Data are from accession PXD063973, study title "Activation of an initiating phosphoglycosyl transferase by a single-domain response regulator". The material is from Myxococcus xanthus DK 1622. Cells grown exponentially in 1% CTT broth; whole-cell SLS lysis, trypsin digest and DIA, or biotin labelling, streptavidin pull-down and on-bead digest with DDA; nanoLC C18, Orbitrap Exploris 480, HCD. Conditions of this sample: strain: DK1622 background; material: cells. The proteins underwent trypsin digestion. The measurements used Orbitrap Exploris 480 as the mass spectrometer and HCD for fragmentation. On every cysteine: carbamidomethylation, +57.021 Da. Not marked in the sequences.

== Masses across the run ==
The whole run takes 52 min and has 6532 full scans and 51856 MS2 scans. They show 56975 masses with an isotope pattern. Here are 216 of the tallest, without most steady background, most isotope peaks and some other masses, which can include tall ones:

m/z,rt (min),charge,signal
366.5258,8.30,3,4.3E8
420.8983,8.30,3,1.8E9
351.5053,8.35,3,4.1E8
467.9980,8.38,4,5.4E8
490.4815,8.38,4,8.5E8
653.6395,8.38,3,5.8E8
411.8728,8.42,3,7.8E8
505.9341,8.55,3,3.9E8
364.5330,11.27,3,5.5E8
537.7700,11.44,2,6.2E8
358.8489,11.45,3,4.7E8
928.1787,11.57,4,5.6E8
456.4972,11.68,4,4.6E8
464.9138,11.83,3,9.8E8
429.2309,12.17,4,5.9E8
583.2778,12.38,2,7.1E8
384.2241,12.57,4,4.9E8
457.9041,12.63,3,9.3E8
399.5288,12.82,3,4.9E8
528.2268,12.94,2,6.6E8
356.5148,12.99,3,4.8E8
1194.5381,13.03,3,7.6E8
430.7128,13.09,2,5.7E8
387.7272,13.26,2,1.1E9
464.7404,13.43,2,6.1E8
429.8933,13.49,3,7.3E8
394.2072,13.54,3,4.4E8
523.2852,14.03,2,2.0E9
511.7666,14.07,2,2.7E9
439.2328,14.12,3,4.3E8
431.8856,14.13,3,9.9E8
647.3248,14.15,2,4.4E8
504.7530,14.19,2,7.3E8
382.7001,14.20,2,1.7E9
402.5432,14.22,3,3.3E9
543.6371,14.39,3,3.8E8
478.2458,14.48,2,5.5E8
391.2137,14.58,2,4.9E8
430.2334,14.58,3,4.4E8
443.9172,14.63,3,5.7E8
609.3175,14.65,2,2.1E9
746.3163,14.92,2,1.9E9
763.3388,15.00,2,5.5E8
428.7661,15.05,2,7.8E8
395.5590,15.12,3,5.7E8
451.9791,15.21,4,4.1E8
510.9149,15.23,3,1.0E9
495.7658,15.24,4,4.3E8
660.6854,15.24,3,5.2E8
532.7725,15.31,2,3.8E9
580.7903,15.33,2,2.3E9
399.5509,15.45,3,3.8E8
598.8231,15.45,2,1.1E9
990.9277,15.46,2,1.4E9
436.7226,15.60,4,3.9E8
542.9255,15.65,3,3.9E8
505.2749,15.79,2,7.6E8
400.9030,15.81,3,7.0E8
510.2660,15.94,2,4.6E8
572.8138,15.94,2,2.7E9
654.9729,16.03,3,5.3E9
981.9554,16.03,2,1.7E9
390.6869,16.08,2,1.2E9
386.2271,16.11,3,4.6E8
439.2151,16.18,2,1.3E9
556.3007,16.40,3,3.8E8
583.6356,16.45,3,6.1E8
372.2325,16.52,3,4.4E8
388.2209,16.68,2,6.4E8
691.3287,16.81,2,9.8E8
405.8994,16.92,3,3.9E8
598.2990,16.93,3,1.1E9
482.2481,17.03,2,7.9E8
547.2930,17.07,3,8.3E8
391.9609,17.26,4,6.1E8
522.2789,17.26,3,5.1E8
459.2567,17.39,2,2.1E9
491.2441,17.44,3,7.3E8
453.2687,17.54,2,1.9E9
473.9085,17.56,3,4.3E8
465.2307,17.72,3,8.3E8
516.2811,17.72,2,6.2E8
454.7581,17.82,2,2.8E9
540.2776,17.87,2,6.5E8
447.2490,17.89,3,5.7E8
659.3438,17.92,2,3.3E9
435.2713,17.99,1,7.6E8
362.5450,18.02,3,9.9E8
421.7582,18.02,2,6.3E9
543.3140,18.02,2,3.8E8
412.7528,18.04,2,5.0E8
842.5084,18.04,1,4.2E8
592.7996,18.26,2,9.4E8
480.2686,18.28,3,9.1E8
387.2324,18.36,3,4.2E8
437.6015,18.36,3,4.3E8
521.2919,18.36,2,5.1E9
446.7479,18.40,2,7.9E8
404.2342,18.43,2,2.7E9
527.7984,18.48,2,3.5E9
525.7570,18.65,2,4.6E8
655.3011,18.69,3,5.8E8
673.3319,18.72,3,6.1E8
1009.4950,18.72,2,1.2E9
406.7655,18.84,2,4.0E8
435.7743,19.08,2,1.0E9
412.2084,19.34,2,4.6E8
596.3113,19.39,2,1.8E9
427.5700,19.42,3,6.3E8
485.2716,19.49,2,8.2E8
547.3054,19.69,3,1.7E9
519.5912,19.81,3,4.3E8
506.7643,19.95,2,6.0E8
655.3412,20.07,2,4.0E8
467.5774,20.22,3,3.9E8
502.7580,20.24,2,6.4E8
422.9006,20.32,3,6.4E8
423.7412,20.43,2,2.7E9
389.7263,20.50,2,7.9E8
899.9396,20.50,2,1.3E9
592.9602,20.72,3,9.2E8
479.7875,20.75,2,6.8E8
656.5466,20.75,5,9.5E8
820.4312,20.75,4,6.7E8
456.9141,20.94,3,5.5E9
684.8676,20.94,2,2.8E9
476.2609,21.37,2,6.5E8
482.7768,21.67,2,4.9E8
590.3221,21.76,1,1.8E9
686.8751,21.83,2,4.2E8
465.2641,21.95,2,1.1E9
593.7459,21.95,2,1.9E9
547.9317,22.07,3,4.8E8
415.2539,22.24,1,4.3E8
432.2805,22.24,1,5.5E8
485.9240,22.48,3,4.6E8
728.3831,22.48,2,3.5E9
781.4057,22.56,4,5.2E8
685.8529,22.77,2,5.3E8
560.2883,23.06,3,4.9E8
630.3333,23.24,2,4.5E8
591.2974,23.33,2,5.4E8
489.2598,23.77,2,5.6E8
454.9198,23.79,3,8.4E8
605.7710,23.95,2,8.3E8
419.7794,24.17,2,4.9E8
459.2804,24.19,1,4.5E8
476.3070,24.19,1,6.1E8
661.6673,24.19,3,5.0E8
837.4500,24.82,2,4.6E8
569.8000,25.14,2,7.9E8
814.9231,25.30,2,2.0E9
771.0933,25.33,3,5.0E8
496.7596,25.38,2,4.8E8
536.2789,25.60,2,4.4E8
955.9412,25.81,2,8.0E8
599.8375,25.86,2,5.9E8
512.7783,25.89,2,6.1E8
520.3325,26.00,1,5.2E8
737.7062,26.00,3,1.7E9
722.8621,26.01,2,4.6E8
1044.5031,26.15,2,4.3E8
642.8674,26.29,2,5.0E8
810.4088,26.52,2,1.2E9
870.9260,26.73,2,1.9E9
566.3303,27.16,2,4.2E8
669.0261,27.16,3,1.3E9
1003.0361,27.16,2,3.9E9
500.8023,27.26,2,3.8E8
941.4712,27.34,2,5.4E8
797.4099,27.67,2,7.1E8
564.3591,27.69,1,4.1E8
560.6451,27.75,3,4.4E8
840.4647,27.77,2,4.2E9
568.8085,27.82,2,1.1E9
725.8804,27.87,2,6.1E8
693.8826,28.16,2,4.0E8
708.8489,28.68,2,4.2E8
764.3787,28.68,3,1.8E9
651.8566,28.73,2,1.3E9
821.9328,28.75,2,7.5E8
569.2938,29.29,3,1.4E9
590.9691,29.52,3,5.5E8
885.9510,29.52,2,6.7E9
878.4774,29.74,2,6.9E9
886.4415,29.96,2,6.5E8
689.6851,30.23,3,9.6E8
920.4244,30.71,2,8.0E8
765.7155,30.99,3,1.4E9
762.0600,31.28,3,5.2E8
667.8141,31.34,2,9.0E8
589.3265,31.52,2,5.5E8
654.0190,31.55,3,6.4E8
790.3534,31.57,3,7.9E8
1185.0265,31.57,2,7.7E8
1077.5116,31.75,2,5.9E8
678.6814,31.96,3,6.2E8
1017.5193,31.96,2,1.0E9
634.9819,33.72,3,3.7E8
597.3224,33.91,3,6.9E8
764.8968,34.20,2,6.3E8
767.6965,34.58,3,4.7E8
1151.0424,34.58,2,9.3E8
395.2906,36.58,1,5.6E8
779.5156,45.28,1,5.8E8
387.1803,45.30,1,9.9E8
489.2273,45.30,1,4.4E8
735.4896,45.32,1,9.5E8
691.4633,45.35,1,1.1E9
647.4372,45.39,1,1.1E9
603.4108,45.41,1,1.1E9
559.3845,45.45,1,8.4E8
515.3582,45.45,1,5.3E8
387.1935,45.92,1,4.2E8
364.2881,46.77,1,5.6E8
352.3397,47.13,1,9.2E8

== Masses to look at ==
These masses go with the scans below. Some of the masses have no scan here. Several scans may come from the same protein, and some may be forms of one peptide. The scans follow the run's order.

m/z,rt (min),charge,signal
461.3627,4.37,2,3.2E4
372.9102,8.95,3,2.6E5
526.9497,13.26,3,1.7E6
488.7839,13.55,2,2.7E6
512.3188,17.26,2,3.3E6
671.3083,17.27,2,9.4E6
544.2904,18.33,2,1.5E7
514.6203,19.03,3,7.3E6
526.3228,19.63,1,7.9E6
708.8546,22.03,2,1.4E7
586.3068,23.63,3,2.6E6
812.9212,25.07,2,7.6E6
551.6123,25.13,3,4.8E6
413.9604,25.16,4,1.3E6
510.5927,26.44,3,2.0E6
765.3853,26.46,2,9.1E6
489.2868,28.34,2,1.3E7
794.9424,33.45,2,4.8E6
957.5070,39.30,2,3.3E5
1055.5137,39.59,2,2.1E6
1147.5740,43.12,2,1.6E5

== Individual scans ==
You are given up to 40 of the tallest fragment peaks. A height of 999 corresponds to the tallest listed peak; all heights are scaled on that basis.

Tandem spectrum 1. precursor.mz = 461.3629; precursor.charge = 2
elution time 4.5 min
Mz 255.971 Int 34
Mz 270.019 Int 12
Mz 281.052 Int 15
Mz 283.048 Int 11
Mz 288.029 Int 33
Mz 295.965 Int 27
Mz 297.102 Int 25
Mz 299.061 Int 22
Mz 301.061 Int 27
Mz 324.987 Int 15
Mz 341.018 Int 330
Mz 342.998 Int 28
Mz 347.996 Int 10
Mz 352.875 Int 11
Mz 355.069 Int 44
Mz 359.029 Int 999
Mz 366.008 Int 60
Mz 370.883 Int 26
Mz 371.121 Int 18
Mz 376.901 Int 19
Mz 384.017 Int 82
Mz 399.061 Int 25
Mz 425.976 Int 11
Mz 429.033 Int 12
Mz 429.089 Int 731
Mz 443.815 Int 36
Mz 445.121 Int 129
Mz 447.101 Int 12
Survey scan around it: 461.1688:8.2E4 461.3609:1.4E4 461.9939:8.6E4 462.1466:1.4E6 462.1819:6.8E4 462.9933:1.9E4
Candidate sequences: unassigned

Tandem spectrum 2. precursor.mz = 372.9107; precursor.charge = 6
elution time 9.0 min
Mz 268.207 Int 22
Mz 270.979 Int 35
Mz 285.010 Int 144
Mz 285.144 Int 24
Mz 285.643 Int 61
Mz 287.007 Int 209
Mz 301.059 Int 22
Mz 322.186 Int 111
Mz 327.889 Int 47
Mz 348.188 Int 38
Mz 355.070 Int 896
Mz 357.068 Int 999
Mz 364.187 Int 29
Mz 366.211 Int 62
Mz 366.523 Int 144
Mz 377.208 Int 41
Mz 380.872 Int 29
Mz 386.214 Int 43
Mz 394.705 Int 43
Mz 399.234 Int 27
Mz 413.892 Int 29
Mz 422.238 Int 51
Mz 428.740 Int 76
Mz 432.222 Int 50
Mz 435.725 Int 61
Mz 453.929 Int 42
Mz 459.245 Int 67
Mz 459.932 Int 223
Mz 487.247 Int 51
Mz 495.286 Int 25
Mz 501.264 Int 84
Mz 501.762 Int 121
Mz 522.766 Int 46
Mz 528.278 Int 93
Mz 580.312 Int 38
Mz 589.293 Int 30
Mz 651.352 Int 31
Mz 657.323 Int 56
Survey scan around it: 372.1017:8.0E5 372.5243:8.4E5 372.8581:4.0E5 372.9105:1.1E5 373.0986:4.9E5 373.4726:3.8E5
Candidate sequences: no peptide assigned

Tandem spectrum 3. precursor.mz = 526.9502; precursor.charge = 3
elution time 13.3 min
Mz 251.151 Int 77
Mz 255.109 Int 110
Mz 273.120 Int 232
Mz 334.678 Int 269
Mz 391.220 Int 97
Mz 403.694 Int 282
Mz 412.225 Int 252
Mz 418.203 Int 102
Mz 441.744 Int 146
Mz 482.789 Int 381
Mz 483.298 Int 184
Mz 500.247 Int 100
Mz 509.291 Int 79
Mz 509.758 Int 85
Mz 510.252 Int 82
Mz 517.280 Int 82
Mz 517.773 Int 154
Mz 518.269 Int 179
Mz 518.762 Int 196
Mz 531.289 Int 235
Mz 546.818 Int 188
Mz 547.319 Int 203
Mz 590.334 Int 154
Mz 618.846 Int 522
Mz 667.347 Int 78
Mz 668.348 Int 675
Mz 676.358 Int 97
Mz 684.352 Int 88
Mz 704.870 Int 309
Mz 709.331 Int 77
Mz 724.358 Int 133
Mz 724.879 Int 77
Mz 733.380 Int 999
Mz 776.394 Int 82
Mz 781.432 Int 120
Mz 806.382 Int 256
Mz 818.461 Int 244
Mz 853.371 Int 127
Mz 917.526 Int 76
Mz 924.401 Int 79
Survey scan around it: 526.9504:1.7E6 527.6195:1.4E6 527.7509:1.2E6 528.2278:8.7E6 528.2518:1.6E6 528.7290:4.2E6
Candidate sequences:
1. IGGDGSGAPAVPARPTR (confidence 0.90)
From: DNA ligase, ATP-dependent (MXAN_0615, Q1DEP0)
Labelled peaks: 482.789 [y9++]; 546.818 [y11++]; 590.334 [y12++]; 618.846 [y13++]; 676.358 [y14++]; 704.870 [y15++]; 733.380 [y16++]; 667.347 [y14-H2O++]; 273.120 [int(GSGA)]; 547.319 [y11++ isotope]

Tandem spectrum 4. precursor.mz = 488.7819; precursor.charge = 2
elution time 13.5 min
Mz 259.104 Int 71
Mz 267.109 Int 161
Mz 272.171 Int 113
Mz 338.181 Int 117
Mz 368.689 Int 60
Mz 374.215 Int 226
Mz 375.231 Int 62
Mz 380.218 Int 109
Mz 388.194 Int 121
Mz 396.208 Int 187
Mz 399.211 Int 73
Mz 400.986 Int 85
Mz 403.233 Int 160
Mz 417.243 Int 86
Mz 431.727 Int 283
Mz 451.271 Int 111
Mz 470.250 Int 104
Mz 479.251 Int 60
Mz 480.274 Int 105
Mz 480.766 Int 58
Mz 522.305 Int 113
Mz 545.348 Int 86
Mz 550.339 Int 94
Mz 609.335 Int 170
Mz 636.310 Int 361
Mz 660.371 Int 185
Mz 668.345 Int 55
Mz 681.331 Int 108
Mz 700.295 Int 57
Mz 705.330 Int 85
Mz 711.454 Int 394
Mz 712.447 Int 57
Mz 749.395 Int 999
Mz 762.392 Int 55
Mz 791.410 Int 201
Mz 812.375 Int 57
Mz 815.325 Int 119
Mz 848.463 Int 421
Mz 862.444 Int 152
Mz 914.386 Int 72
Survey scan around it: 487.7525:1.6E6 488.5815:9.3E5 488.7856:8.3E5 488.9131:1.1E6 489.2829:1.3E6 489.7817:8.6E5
Candidate sequences:
1. KVLFDQAR (confidence 0.98)
From: enoyl-CoA hydratase (fadJ, Q1D1F2)
Labelled peaks: 374.215 [y3]; 636.310 [y5]; 749.395 [y6]; 848.463 [y7]; 480.274 [prec-NH3++]

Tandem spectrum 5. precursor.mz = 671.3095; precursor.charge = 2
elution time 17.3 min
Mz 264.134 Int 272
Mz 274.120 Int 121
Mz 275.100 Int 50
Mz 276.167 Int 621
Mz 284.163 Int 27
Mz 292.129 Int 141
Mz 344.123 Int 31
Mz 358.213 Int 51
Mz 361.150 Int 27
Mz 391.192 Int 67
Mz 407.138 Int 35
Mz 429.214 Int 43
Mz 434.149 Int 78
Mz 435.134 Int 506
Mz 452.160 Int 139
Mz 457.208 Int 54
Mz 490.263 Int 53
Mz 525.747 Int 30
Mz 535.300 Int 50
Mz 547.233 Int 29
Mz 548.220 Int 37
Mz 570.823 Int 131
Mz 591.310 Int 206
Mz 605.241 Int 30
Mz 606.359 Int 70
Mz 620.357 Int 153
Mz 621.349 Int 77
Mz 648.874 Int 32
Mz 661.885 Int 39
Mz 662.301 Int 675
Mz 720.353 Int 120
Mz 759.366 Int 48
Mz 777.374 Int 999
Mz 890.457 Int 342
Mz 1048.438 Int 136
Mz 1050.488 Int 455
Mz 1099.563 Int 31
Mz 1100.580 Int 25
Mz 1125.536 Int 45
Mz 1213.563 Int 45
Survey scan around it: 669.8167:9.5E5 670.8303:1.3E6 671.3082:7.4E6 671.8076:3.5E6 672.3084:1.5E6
Candidate sequences:
1. QYCIGETVDTR (confidence 0.99)
From: a variant or close relative of Glu/Leu/Phe/Val dehydrogenase (HNV28_08255, A0A7Y4IFH3)
Labelled peaks: 276.167 [y2]; 391.192 [y3]; 490.263 [y4]; 591.310 [y5]; 720.353 [y6]; 777.374 [y7]; 890.457 [y8]; 1050.488 [y9]; 525.747 [y9++]; 1213.563 [y10]; 292.129 [b2]; 452.160 [b3]; 759.366 [y7-H2O]; 274.120 [b2-H2O]; 275.100 [b2-NH3]; 434.149 [b3-H2O]; 435.134 [b3-NH3]; 547.233 [b4-H2O]; 548.220 [b4-NH3]; 605.241 [b5-NH3]; 1048.438 [b9-H2O]; 264.134 [a2]; 662.301 [prec-H2O++]

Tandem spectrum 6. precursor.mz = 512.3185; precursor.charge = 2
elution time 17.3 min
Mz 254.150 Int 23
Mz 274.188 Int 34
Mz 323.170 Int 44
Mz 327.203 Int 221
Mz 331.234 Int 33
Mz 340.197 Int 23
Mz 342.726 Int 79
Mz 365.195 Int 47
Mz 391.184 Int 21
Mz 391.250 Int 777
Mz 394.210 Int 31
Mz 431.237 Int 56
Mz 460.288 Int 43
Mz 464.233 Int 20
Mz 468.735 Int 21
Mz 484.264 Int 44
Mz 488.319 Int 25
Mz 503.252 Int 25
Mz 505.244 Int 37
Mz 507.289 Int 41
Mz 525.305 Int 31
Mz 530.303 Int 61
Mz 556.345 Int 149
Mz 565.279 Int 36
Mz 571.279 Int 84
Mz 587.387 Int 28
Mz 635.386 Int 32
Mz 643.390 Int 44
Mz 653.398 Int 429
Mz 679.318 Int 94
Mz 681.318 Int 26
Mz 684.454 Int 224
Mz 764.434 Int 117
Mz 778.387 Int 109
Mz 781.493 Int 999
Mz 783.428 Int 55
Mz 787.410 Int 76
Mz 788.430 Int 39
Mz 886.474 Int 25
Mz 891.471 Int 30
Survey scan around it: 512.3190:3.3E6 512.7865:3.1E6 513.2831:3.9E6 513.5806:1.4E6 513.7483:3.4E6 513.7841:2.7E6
Candidate sequences:
1. NKPPVLSLR (confidence 0.95)
From: DNA-directed RNA polymerase subunit omega (rpoZ, Q1D2S6)
Labelled peaks: 488.319 [y4]; 587.387 [y5]; 342.726 [y6++]; 781.493 [y7]; 391.250 [y7++]; 340.197 [b3]; 323.170 [b3-NH3]
Likely interfering peptide: MLVNTGTMR (2+), giving 565.279 [y5]; 679.318 [y6]; 778.387 [y7]; 891.471 [y8]

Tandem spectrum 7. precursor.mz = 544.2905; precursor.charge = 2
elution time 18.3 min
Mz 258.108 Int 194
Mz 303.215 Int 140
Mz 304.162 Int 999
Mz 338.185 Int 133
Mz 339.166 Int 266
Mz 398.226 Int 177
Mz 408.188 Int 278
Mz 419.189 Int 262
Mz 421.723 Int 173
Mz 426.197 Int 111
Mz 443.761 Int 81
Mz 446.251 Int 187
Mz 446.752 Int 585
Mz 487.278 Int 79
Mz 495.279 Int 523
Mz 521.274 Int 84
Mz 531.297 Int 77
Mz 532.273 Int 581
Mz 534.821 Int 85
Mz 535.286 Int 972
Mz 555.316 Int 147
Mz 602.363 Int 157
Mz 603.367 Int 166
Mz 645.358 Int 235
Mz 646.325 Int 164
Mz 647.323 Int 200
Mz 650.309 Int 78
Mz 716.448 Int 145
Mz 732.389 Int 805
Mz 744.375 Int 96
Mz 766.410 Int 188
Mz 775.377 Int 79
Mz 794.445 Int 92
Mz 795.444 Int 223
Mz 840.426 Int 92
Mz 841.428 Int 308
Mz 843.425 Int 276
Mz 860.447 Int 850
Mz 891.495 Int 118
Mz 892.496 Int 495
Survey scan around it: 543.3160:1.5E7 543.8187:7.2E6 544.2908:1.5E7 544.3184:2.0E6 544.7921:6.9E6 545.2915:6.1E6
Candidate sequences:
1. QVQSILDER (confidence 0.99)
From: enoyl-CoA hydratase (fadJ, Q1D1F2)
Labelled peaks: 304.162 [y2]; 419.189 [y3]; 532.273 [y4]; 645.358 [y5]; 732.389 [y6]; 860.447 [y7]; 843.425 [y7-NH3]; 421.723 [y7-H2O++]; 338.185 [b3-H2O]; 339.166 [b3-NH3]; 426.197 [b4-NH3]; 766.410 [b7-H2O]; 535.286 [prec-H2O++]

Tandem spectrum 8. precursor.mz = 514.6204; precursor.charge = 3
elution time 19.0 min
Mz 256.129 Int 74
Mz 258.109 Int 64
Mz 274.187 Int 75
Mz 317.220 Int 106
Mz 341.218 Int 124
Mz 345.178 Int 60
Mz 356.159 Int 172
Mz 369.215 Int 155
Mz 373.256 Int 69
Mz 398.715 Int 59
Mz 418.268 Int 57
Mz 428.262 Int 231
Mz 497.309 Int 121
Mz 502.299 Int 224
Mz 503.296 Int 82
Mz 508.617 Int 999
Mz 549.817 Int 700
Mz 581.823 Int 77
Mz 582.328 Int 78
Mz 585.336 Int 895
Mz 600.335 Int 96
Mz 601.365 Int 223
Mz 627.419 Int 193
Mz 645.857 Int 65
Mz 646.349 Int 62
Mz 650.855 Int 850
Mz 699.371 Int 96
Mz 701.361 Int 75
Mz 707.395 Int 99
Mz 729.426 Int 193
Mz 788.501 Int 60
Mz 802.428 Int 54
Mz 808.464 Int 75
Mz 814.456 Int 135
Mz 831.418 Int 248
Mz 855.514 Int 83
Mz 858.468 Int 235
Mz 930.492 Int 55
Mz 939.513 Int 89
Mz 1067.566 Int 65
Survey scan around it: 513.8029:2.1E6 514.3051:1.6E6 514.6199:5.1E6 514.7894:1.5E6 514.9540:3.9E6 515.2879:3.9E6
Candidate sequences:
1. QLMAGARPILEQSK (confidence 0.90)
From: DNA-directed RNA polymerase subunit omega (rpoZ, Q1D2S6)
Labelled peaks: 549.817 [y10++]; 585.336 [y11++]; 650.855 [y12++]; 707.395 [y13++]; 345.178 [y3-NH3]; 581.823 [b11-H2O++]; 645.857 [b12-H2O++]; 646.349 [b12-NH3++]; 508.617 [prec-H2O+++]; 258.109 [int(EQ)]; 582.328 [b11-H2O++ isotope]

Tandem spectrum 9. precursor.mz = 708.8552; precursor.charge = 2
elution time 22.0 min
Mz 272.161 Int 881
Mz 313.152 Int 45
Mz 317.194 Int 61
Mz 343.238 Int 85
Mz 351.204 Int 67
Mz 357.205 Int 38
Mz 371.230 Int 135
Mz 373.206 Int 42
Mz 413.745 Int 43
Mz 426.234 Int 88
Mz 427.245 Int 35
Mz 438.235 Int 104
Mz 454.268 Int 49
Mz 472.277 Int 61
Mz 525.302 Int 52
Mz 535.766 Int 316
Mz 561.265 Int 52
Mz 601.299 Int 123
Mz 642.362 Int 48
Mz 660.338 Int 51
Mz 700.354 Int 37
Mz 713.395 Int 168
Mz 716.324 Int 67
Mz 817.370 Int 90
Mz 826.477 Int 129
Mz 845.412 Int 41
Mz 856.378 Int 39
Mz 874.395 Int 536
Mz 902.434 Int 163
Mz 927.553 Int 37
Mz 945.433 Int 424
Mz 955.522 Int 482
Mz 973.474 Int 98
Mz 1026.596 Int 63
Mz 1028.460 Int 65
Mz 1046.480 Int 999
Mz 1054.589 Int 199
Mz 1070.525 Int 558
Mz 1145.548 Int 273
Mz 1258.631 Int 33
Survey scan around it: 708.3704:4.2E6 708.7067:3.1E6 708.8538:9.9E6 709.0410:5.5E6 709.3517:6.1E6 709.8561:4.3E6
Candidate sequences:
1. SALVTAGTDYSGFK (confidence 0.99)
From: enoyl-CoA hydratase (fadJ, Q1D1F2)
Labelled peaks: 351.204 [y3]; 438.235 [y4]; 601.299 [y5]; 716.324 [y6]; 817.370 [y7]; 874.395 [y8]; 945.433 [y9]; 1046.480 [y10]; 1145.548 [y11]; 1258.631 [y12]; 272.161 [b3]; 371.230 [b4]; 472.277 [b5]; 856.378 [y8-H2O]; 1028.460 [y10-H2O]; 454.268 [b5-H2O]; 525.302 [b6-H2O]
Likely interfering peptide: ARVESVALEVPAGGQVEDAAR (3+), giving 317.194 [y3]; 561.265 [y5]; 642.362 [b6]; 713.395 [b7]; 826.477 [b8]; 845.412 [y8]; 902.434 [y9]; 955.522 [b9]; 973.474 [y10]; 1054.589 [b10]; 1070.525 [y11]

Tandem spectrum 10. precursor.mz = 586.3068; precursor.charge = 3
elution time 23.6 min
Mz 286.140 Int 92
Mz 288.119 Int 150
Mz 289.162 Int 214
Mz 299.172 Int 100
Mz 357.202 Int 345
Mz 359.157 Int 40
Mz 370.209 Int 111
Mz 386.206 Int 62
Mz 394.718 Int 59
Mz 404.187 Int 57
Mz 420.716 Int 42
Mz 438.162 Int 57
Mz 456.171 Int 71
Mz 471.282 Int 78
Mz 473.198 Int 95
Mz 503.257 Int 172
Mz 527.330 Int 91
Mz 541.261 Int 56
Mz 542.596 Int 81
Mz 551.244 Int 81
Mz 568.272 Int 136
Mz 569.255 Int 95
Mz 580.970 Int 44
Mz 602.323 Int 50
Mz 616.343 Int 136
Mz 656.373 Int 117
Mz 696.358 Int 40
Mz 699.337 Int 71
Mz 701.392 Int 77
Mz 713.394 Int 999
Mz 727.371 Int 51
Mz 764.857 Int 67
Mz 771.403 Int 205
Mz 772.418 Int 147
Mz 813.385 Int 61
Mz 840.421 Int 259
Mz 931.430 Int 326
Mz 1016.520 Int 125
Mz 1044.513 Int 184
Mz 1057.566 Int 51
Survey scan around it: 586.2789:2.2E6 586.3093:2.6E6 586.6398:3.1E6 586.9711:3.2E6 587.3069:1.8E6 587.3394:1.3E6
Candidate sequences:
1. ARVTVEDCLPLVDNR (confidence 0.99)
From: DNA-directed RNA polymerase subunit omega (rpoZ, Q1D2S6)
Labelled peaks: 289.162 [y2]; 404.187 [y3]; 503.257 [y4]; 616.343 [y5]; 713.394 [y6]; 357.202 [y6++]; 527.330 [b5]; 656.373 [b6]; 771.403 [b7]; 386.206 [b7++]; 931.430 [b8]; 1044.513 [b9]; 1016.520 [a9]

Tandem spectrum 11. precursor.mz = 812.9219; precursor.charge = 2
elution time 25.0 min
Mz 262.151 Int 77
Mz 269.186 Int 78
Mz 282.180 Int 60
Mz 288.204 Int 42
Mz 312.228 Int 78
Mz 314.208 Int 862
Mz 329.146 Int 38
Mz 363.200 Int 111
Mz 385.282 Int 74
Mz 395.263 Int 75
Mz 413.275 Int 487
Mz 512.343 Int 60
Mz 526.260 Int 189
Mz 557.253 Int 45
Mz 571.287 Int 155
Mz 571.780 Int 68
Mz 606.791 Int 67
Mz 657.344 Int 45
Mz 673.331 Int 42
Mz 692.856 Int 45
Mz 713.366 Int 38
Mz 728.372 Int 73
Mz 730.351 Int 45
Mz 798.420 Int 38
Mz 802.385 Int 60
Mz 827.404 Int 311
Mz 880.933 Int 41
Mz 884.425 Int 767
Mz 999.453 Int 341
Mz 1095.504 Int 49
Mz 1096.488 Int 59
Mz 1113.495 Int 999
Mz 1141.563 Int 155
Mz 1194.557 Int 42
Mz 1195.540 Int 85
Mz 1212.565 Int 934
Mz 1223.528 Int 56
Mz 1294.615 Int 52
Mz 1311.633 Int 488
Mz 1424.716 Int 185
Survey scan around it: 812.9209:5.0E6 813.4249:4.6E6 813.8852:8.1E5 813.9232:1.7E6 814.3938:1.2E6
Candidate sequences:
1. TVIVVNDGPGFYTSR (confidence 0.99)
From: enoyl-CoA hydratase (fadJ, Q1D1F2)
Labelled peaks: 262.151 [y2]; 363.200 [y3]; 526.260 [y4]; 673.331 [y5]; 730.351 [y6]; 827.404 [y7]; 884.425 [y8]; 999.453 [y9]; 1113.495 [y10]; 557.253 [y10++]; 1212.565 [y11]; 606.791 [y11++]; 1311.633 [y12]; 1424.716 [y13]; 314.208 [b3]; 413.275 [b4]; 512.343 [b5]; 1194.557 [y11-H2O]; 1195.540 [y11-NH3]; 1294.615 [y12-NH3]; 395.263 [b4-H2O]; 385.282 [a4]; 312.228 [int(VIV)]; 329.146 [int(VND)]

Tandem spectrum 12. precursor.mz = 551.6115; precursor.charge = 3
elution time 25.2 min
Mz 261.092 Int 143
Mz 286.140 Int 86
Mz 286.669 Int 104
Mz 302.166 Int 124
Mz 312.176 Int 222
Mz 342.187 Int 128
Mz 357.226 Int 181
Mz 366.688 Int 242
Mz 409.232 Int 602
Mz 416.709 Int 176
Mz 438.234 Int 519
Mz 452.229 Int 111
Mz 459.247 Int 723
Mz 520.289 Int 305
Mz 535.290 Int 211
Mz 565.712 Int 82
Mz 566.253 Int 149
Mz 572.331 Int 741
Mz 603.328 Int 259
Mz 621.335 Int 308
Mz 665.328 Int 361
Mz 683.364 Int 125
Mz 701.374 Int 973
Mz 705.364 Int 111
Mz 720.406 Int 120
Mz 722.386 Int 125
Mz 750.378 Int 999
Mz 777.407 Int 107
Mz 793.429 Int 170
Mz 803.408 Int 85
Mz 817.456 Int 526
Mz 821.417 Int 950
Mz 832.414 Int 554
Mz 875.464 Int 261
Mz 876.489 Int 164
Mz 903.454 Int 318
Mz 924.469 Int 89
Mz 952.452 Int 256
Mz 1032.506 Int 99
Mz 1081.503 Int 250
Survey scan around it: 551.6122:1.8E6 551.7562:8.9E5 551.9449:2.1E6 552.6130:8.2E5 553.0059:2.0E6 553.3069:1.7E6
Candidate sequences:
1. RTVYTEAMEIFHR (confidence 0.99)
From: Glu/Leu/Phe/Val dehydrogenase (HNV28_08255, A0A7Y4IFH3)
Labelled peaks: 312.176 [y2]; 459.247 [y3]; 572.331 [y4]; 286.669 [y4++]; 701.374 [y5]; 832.414 [y6]; 416.709 [y6++]; 903.454 [y7]; 452.229 [y7++]; 1032.506 [y8]; 357.226 [b3]; 520.289 [b4]; 621.335 [b5]; 750.378 [b6]; 821.417 [b7]; 952.452 [b8]; 1081.503 [b9]; 683.364 [y5-H2O]; 342.187 [y5-H2O++]; 603.328 [b5-H2O]; 302.166 [b5-H2O++]; 366.688 [b6-H2O++]; 803.408 [b7-H2O]; 722.386 [a6]; 261.092 [int(ME)]

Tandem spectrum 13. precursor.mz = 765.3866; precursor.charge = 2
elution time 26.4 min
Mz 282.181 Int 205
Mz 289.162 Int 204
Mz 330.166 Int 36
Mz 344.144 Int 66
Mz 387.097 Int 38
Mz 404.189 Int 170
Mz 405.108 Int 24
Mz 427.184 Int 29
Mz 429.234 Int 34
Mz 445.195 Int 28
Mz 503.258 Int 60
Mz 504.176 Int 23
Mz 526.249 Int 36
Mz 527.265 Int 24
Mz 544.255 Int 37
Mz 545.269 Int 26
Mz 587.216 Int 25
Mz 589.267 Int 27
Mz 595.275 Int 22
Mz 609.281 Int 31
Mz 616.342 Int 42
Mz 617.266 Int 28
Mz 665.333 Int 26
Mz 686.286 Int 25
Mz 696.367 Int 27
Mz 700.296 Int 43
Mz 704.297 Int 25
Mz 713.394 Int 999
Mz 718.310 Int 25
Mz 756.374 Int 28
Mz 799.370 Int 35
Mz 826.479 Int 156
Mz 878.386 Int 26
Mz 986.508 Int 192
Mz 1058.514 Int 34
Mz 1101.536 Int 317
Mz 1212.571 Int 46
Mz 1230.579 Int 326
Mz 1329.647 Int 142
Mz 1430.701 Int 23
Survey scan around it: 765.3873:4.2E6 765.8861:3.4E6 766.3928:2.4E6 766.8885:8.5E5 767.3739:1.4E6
Compared with scan 10, this peptide measures about 227.14 Da lighter. Shared peaks include that scan's y2, y3, y4, y5 and y6. Shifted by that mass: scan 10's b6 to 429.234 (b4 here), b8 to 704.297 (b6 here).
Candidate sequences:
1. VTVEDCLPLVDNR (confidence 0.99)
From: DNA-directed RNA polymerase subunit omega (rpoZ, Q1D2S6)
Labelled peaks: 289.162 [y2]; 404.189 [y3]; 503.258 [y4]; 616.342 [y5]; 713.394 [y6]; 826.479 [y7]; 986.508 [y8]; 1101.536 [y9]; 1230.579 [y10]; 1329.647 [y11]; 665.333 [y11++]; 1430.701 [y12]; 429.234 [b4]; 704.297 [b6]; 696.367 [y6-NH3]; 1212.571 [y10-H2O]; 282.181 [b3-H2O]; 526.249 [b5-H2O]; 686.286 [b6-H2O]; 799.370 [b7-H2O]; 756.374 [prec-H2O++]; 330.166 [int(TVE)]; 344.144 [int(VED)]; 387.097 [int(EDC-H2O)]; 405.108 [int(EDC)]; 445.195 [int(TVED)]; 504.176 [int(VEDC)]

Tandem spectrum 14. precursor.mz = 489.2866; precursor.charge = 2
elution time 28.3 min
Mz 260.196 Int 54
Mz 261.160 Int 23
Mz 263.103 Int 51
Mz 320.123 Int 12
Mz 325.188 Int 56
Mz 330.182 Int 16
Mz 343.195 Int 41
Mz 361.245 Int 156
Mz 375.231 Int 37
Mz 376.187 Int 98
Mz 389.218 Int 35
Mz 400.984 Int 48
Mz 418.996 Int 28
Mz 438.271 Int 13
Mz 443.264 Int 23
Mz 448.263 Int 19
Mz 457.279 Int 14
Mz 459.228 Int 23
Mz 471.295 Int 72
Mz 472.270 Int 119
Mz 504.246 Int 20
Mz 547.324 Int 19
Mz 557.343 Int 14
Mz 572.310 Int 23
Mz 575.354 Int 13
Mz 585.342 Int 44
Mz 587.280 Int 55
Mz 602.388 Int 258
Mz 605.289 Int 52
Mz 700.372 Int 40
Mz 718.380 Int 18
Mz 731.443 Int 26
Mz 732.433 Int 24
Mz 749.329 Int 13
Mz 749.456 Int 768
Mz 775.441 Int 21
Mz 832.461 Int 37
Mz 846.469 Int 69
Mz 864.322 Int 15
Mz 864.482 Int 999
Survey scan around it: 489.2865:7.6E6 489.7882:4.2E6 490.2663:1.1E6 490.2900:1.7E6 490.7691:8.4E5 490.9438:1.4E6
Candidate sequences:
1. IDFLQTIK (confidence 0.99)
From: enoyl-CoA hydratase (fadJ, Q1D1F2)
Labelled peaks: 260.196 [y2]; 361.245 [y3]; 602.388 [y5]; 749.456 [y6]; 375.231 [y6++]; 864.482 [y7]; 376.187 [b3]; 718.380 [b6]; 471.295 [y4-H2O]; 731.443 [y6-H2O]; 732.433 [y6-NH3]; 846.469 [y7-H2O]; 700.372 [b6-H2O]; 261.160 [int(FL)]; 263.103 [int(DF)]; 325.188 [int(LQT-H2O)]; 343.195 [int(LQT)]; 389.218 [int(FLQ)]; 504.246 [int(DFLQ)]

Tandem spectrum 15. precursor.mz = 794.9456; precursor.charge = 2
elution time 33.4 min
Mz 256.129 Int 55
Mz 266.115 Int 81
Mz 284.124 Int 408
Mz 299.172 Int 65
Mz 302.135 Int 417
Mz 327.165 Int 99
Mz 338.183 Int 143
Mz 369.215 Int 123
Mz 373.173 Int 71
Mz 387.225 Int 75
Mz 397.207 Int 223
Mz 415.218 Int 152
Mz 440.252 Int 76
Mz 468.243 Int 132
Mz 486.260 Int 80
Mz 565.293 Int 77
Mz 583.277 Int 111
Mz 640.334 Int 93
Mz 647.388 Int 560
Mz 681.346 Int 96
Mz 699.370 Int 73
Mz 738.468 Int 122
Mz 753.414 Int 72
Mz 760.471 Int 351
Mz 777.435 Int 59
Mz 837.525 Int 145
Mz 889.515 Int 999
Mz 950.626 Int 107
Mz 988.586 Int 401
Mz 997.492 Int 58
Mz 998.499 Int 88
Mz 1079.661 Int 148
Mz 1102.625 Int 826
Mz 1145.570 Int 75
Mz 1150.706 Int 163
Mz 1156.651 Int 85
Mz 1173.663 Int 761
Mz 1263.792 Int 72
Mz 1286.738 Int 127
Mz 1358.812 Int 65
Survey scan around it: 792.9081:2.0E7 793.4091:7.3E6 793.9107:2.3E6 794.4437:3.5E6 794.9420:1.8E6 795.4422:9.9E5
Candidate sequences: not identified
Part of the spectrum fits: ETALANVELPLVYR (2+), giving 302.135 [b3]; 338.183 [y2]; 415.218 [b4]; 486.260 [b5]; 647.388 [y5]; 699.370 [b7]; 760.471 [y6]; 889.515 [y7]; 988.586 [y8]; 1102.625 [y9]; 1173.663 [y10]

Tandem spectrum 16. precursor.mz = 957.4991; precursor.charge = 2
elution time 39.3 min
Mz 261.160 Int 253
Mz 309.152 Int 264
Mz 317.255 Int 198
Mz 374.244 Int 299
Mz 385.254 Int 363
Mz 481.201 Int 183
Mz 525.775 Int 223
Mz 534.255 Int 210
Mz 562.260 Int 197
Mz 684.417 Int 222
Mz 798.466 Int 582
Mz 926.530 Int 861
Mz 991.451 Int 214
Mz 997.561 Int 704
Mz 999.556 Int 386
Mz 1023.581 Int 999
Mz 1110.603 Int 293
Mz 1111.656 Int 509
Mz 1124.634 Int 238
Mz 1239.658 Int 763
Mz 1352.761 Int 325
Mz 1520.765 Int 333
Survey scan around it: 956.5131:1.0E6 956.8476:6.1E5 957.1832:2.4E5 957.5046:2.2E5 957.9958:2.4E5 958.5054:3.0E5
Candidate sequences:
1. AVEDFLDTPLEDALPLR (confidence 0.90)
From: ParB-like N-terminal domain-containing protein (MXAN_2517, Q1D9D7)
Labelled peaks: 385.254 [y3]; 684.417 [y6]; 926.530 [y8]; 1023.581 [y9]; 1124.634 [y10]; 1239.658 [y11]; 1352.761 [y12]; 562.260 [b5]; 534.255 [a5]; 261.160 [int(FL)]

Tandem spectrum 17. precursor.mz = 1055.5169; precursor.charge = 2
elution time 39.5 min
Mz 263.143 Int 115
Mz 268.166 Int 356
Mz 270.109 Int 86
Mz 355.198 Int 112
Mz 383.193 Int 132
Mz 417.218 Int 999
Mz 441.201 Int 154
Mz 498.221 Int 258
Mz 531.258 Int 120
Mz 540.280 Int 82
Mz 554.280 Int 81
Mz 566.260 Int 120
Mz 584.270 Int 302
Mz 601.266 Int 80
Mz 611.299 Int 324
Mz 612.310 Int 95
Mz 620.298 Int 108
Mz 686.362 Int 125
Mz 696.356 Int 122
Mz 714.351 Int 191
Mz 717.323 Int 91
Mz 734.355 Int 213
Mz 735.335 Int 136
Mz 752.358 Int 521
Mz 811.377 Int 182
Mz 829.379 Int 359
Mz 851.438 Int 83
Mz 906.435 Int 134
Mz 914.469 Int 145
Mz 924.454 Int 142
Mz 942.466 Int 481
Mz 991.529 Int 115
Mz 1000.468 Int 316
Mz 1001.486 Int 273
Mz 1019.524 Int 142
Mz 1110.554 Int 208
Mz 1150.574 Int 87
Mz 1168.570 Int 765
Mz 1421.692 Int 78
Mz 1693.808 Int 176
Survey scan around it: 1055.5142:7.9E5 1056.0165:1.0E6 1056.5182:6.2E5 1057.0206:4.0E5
Candidate sequences:
1. SMIGPDIDIPAPDVGTNPGIM (confidence 0.90)
From: Glu/Leu/Phe/Val dehydrogenase (HNV28_08255, A0A7Y4IFH3)
Labelled peaks: 263.143 [y2]; 417.218 [y4]; 531.258 [y5]; 1000.468 [y10]; 1168.570 [y12]; 601.266 [b6]; 714.351 [b7]; 829.379 [b8]; 942.466 [b9]; 1110.554 [b11]; 1421.692 [b14]; 1693.808 [b17]; 811.377 [b8-H2O]; 924.454 [b9-H2O]; 914.469 [a9]; 268.166 [int(IGP)]; 270.109 [int(GPD)]; 383.193 [int(IGPD)]; 441.201 [int(PDID)]; 554.280 [int(PDIDI)]; 584.270 [int(PDVGTN)]

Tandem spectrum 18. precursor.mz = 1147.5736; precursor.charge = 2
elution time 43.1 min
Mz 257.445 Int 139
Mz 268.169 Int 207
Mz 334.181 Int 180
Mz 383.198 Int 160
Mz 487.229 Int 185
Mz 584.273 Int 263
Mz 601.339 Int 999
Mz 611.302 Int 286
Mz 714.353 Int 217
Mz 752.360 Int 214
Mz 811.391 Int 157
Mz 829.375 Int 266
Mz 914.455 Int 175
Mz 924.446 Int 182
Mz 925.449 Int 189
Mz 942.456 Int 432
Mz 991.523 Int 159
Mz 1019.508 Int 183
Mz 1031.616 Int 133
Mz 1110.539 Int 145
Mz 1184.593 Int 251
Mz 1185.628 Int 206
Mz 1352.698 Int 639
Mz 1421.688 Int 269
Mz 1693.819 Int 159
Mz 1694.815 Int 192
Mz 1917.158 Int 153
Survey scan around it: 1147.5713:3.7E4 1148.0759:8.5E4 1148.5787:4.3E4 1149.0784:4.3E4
Against scan 17, this peptide measures about 184.11 Da heavier. The peaks in common include scan 17's b7, b8, b9, b11, b14 and b17. Moved by the same mass: scan 17's y4 to 601.339 (y6 here), y10 to 1184.593 (y12 here), y12 to 1352.698 (y14 here).
Candidate sequences:
1. SMIGPDIDIPAPDVGTNPGIMAL (confidence 0.90)
From: Glu/Leu/Phe/Val dehydrogenase (HNV28_08255, A0A7Y4IFH3)
Labelled peaks: 334.181 [y3]; 601.339 [y6]; 1184.593 [y12]; 1352.698 [y14]; 714.353 [b7]; 829.375 [b8]; 942.456 [b9]; 1110.539 [b11]; 1421.688 [b14]; 1693.819 [b17]; 924.446 [b9-H2O]; 925.449 [b9-H2O isotope]; 1694.815 [b17 isotope]

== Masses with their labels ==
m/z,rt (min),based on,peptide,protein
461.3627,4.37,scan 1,unassigned,-
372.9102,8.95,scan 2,unassigned,-
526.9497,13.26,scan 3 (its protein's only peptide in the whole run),IGGDGSGAPAVPARPTR,"DNA ligase, ATP-dependent (Q1DEP0) (rests on one peptide)"
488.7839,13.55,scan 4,KVLFDQAR,fadJ
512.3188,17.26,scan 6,NKPPVLSLR,rpoZ
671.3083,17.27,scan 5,QYCIGETVDTR,a variant or close relative of Glu/Leu/Phe/Val dehydrogenase (A0A7Y4IFH3)
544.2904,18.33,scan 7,QVQSILDER,fadJ
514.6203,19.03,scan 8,QLMAGARPILEQSK,rpoZ
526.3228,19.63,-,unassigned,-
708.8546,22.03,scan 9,SALVTAGTDYSGFK,fadJ
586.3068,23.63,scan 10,ARVTVEDCLPLVDNR,rpoZ
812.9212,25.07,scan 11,TVIVVNDGPGFYTSR,fadJ
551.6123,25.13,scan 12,RTVYTEAMEIFHR,Glu/Leu/Phe/Val dehydrogenase (A0A7Y4IFH3)
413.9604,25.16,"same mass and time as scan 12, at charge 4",RTVYTEAMEIFHR,Glu/Leu/Phe/Val dehydrogenase (A0A7Y4IFH3)
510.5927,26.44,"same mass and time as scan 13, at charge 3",VTVEDCLPLVDNR,rpoZ
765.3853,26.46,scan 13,VTVEDCLPLVDNR,rpoZ
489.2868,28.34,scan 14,IDFLQTIK,fadJ
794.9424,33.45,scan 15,unassigned,-
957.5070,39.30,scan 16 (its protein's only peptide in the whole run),AVEDFLDTPLEDALPLR,ParB-like N-terminal domain-containing protein (Q1D9D7) (rests on one peptide)
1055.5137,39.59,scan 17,SMIGPDIDIPAPDVGTNPGIM,Glu/Leu/Phe/Val dehydrogenase (A0A7Y4IFH3)
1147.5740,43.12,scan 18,SMIGPDIDIPAPDVGTNPGIMAL,Glu/Leu/Phe/Val dehydrogenase (A0A7Y4IFH3)

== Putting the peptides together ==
- Scans 4, 7, 9, 11 and 14: 5 peptides of enoyl-CoA hydratase (fadJ, Q1D1F2). These scans cover residues 77-84, 264-271, 392-400, 415-428 and 524-538 of its 746 residues.
- Scans 5, 12, 17 and 18: 4 peptides of Glu/Leu/Phe/Val dehydrogenase (HNV28_08255, A0A7Y4IFH3) or of its close relatives.
- Scans 6, 8, 10 and 13: 4 peptides of DNA-directed RNA polymerase subunit omega (rpoZ, Q1D2S6). These scans cover residues 2-16 and 29-51 of its 78 residues.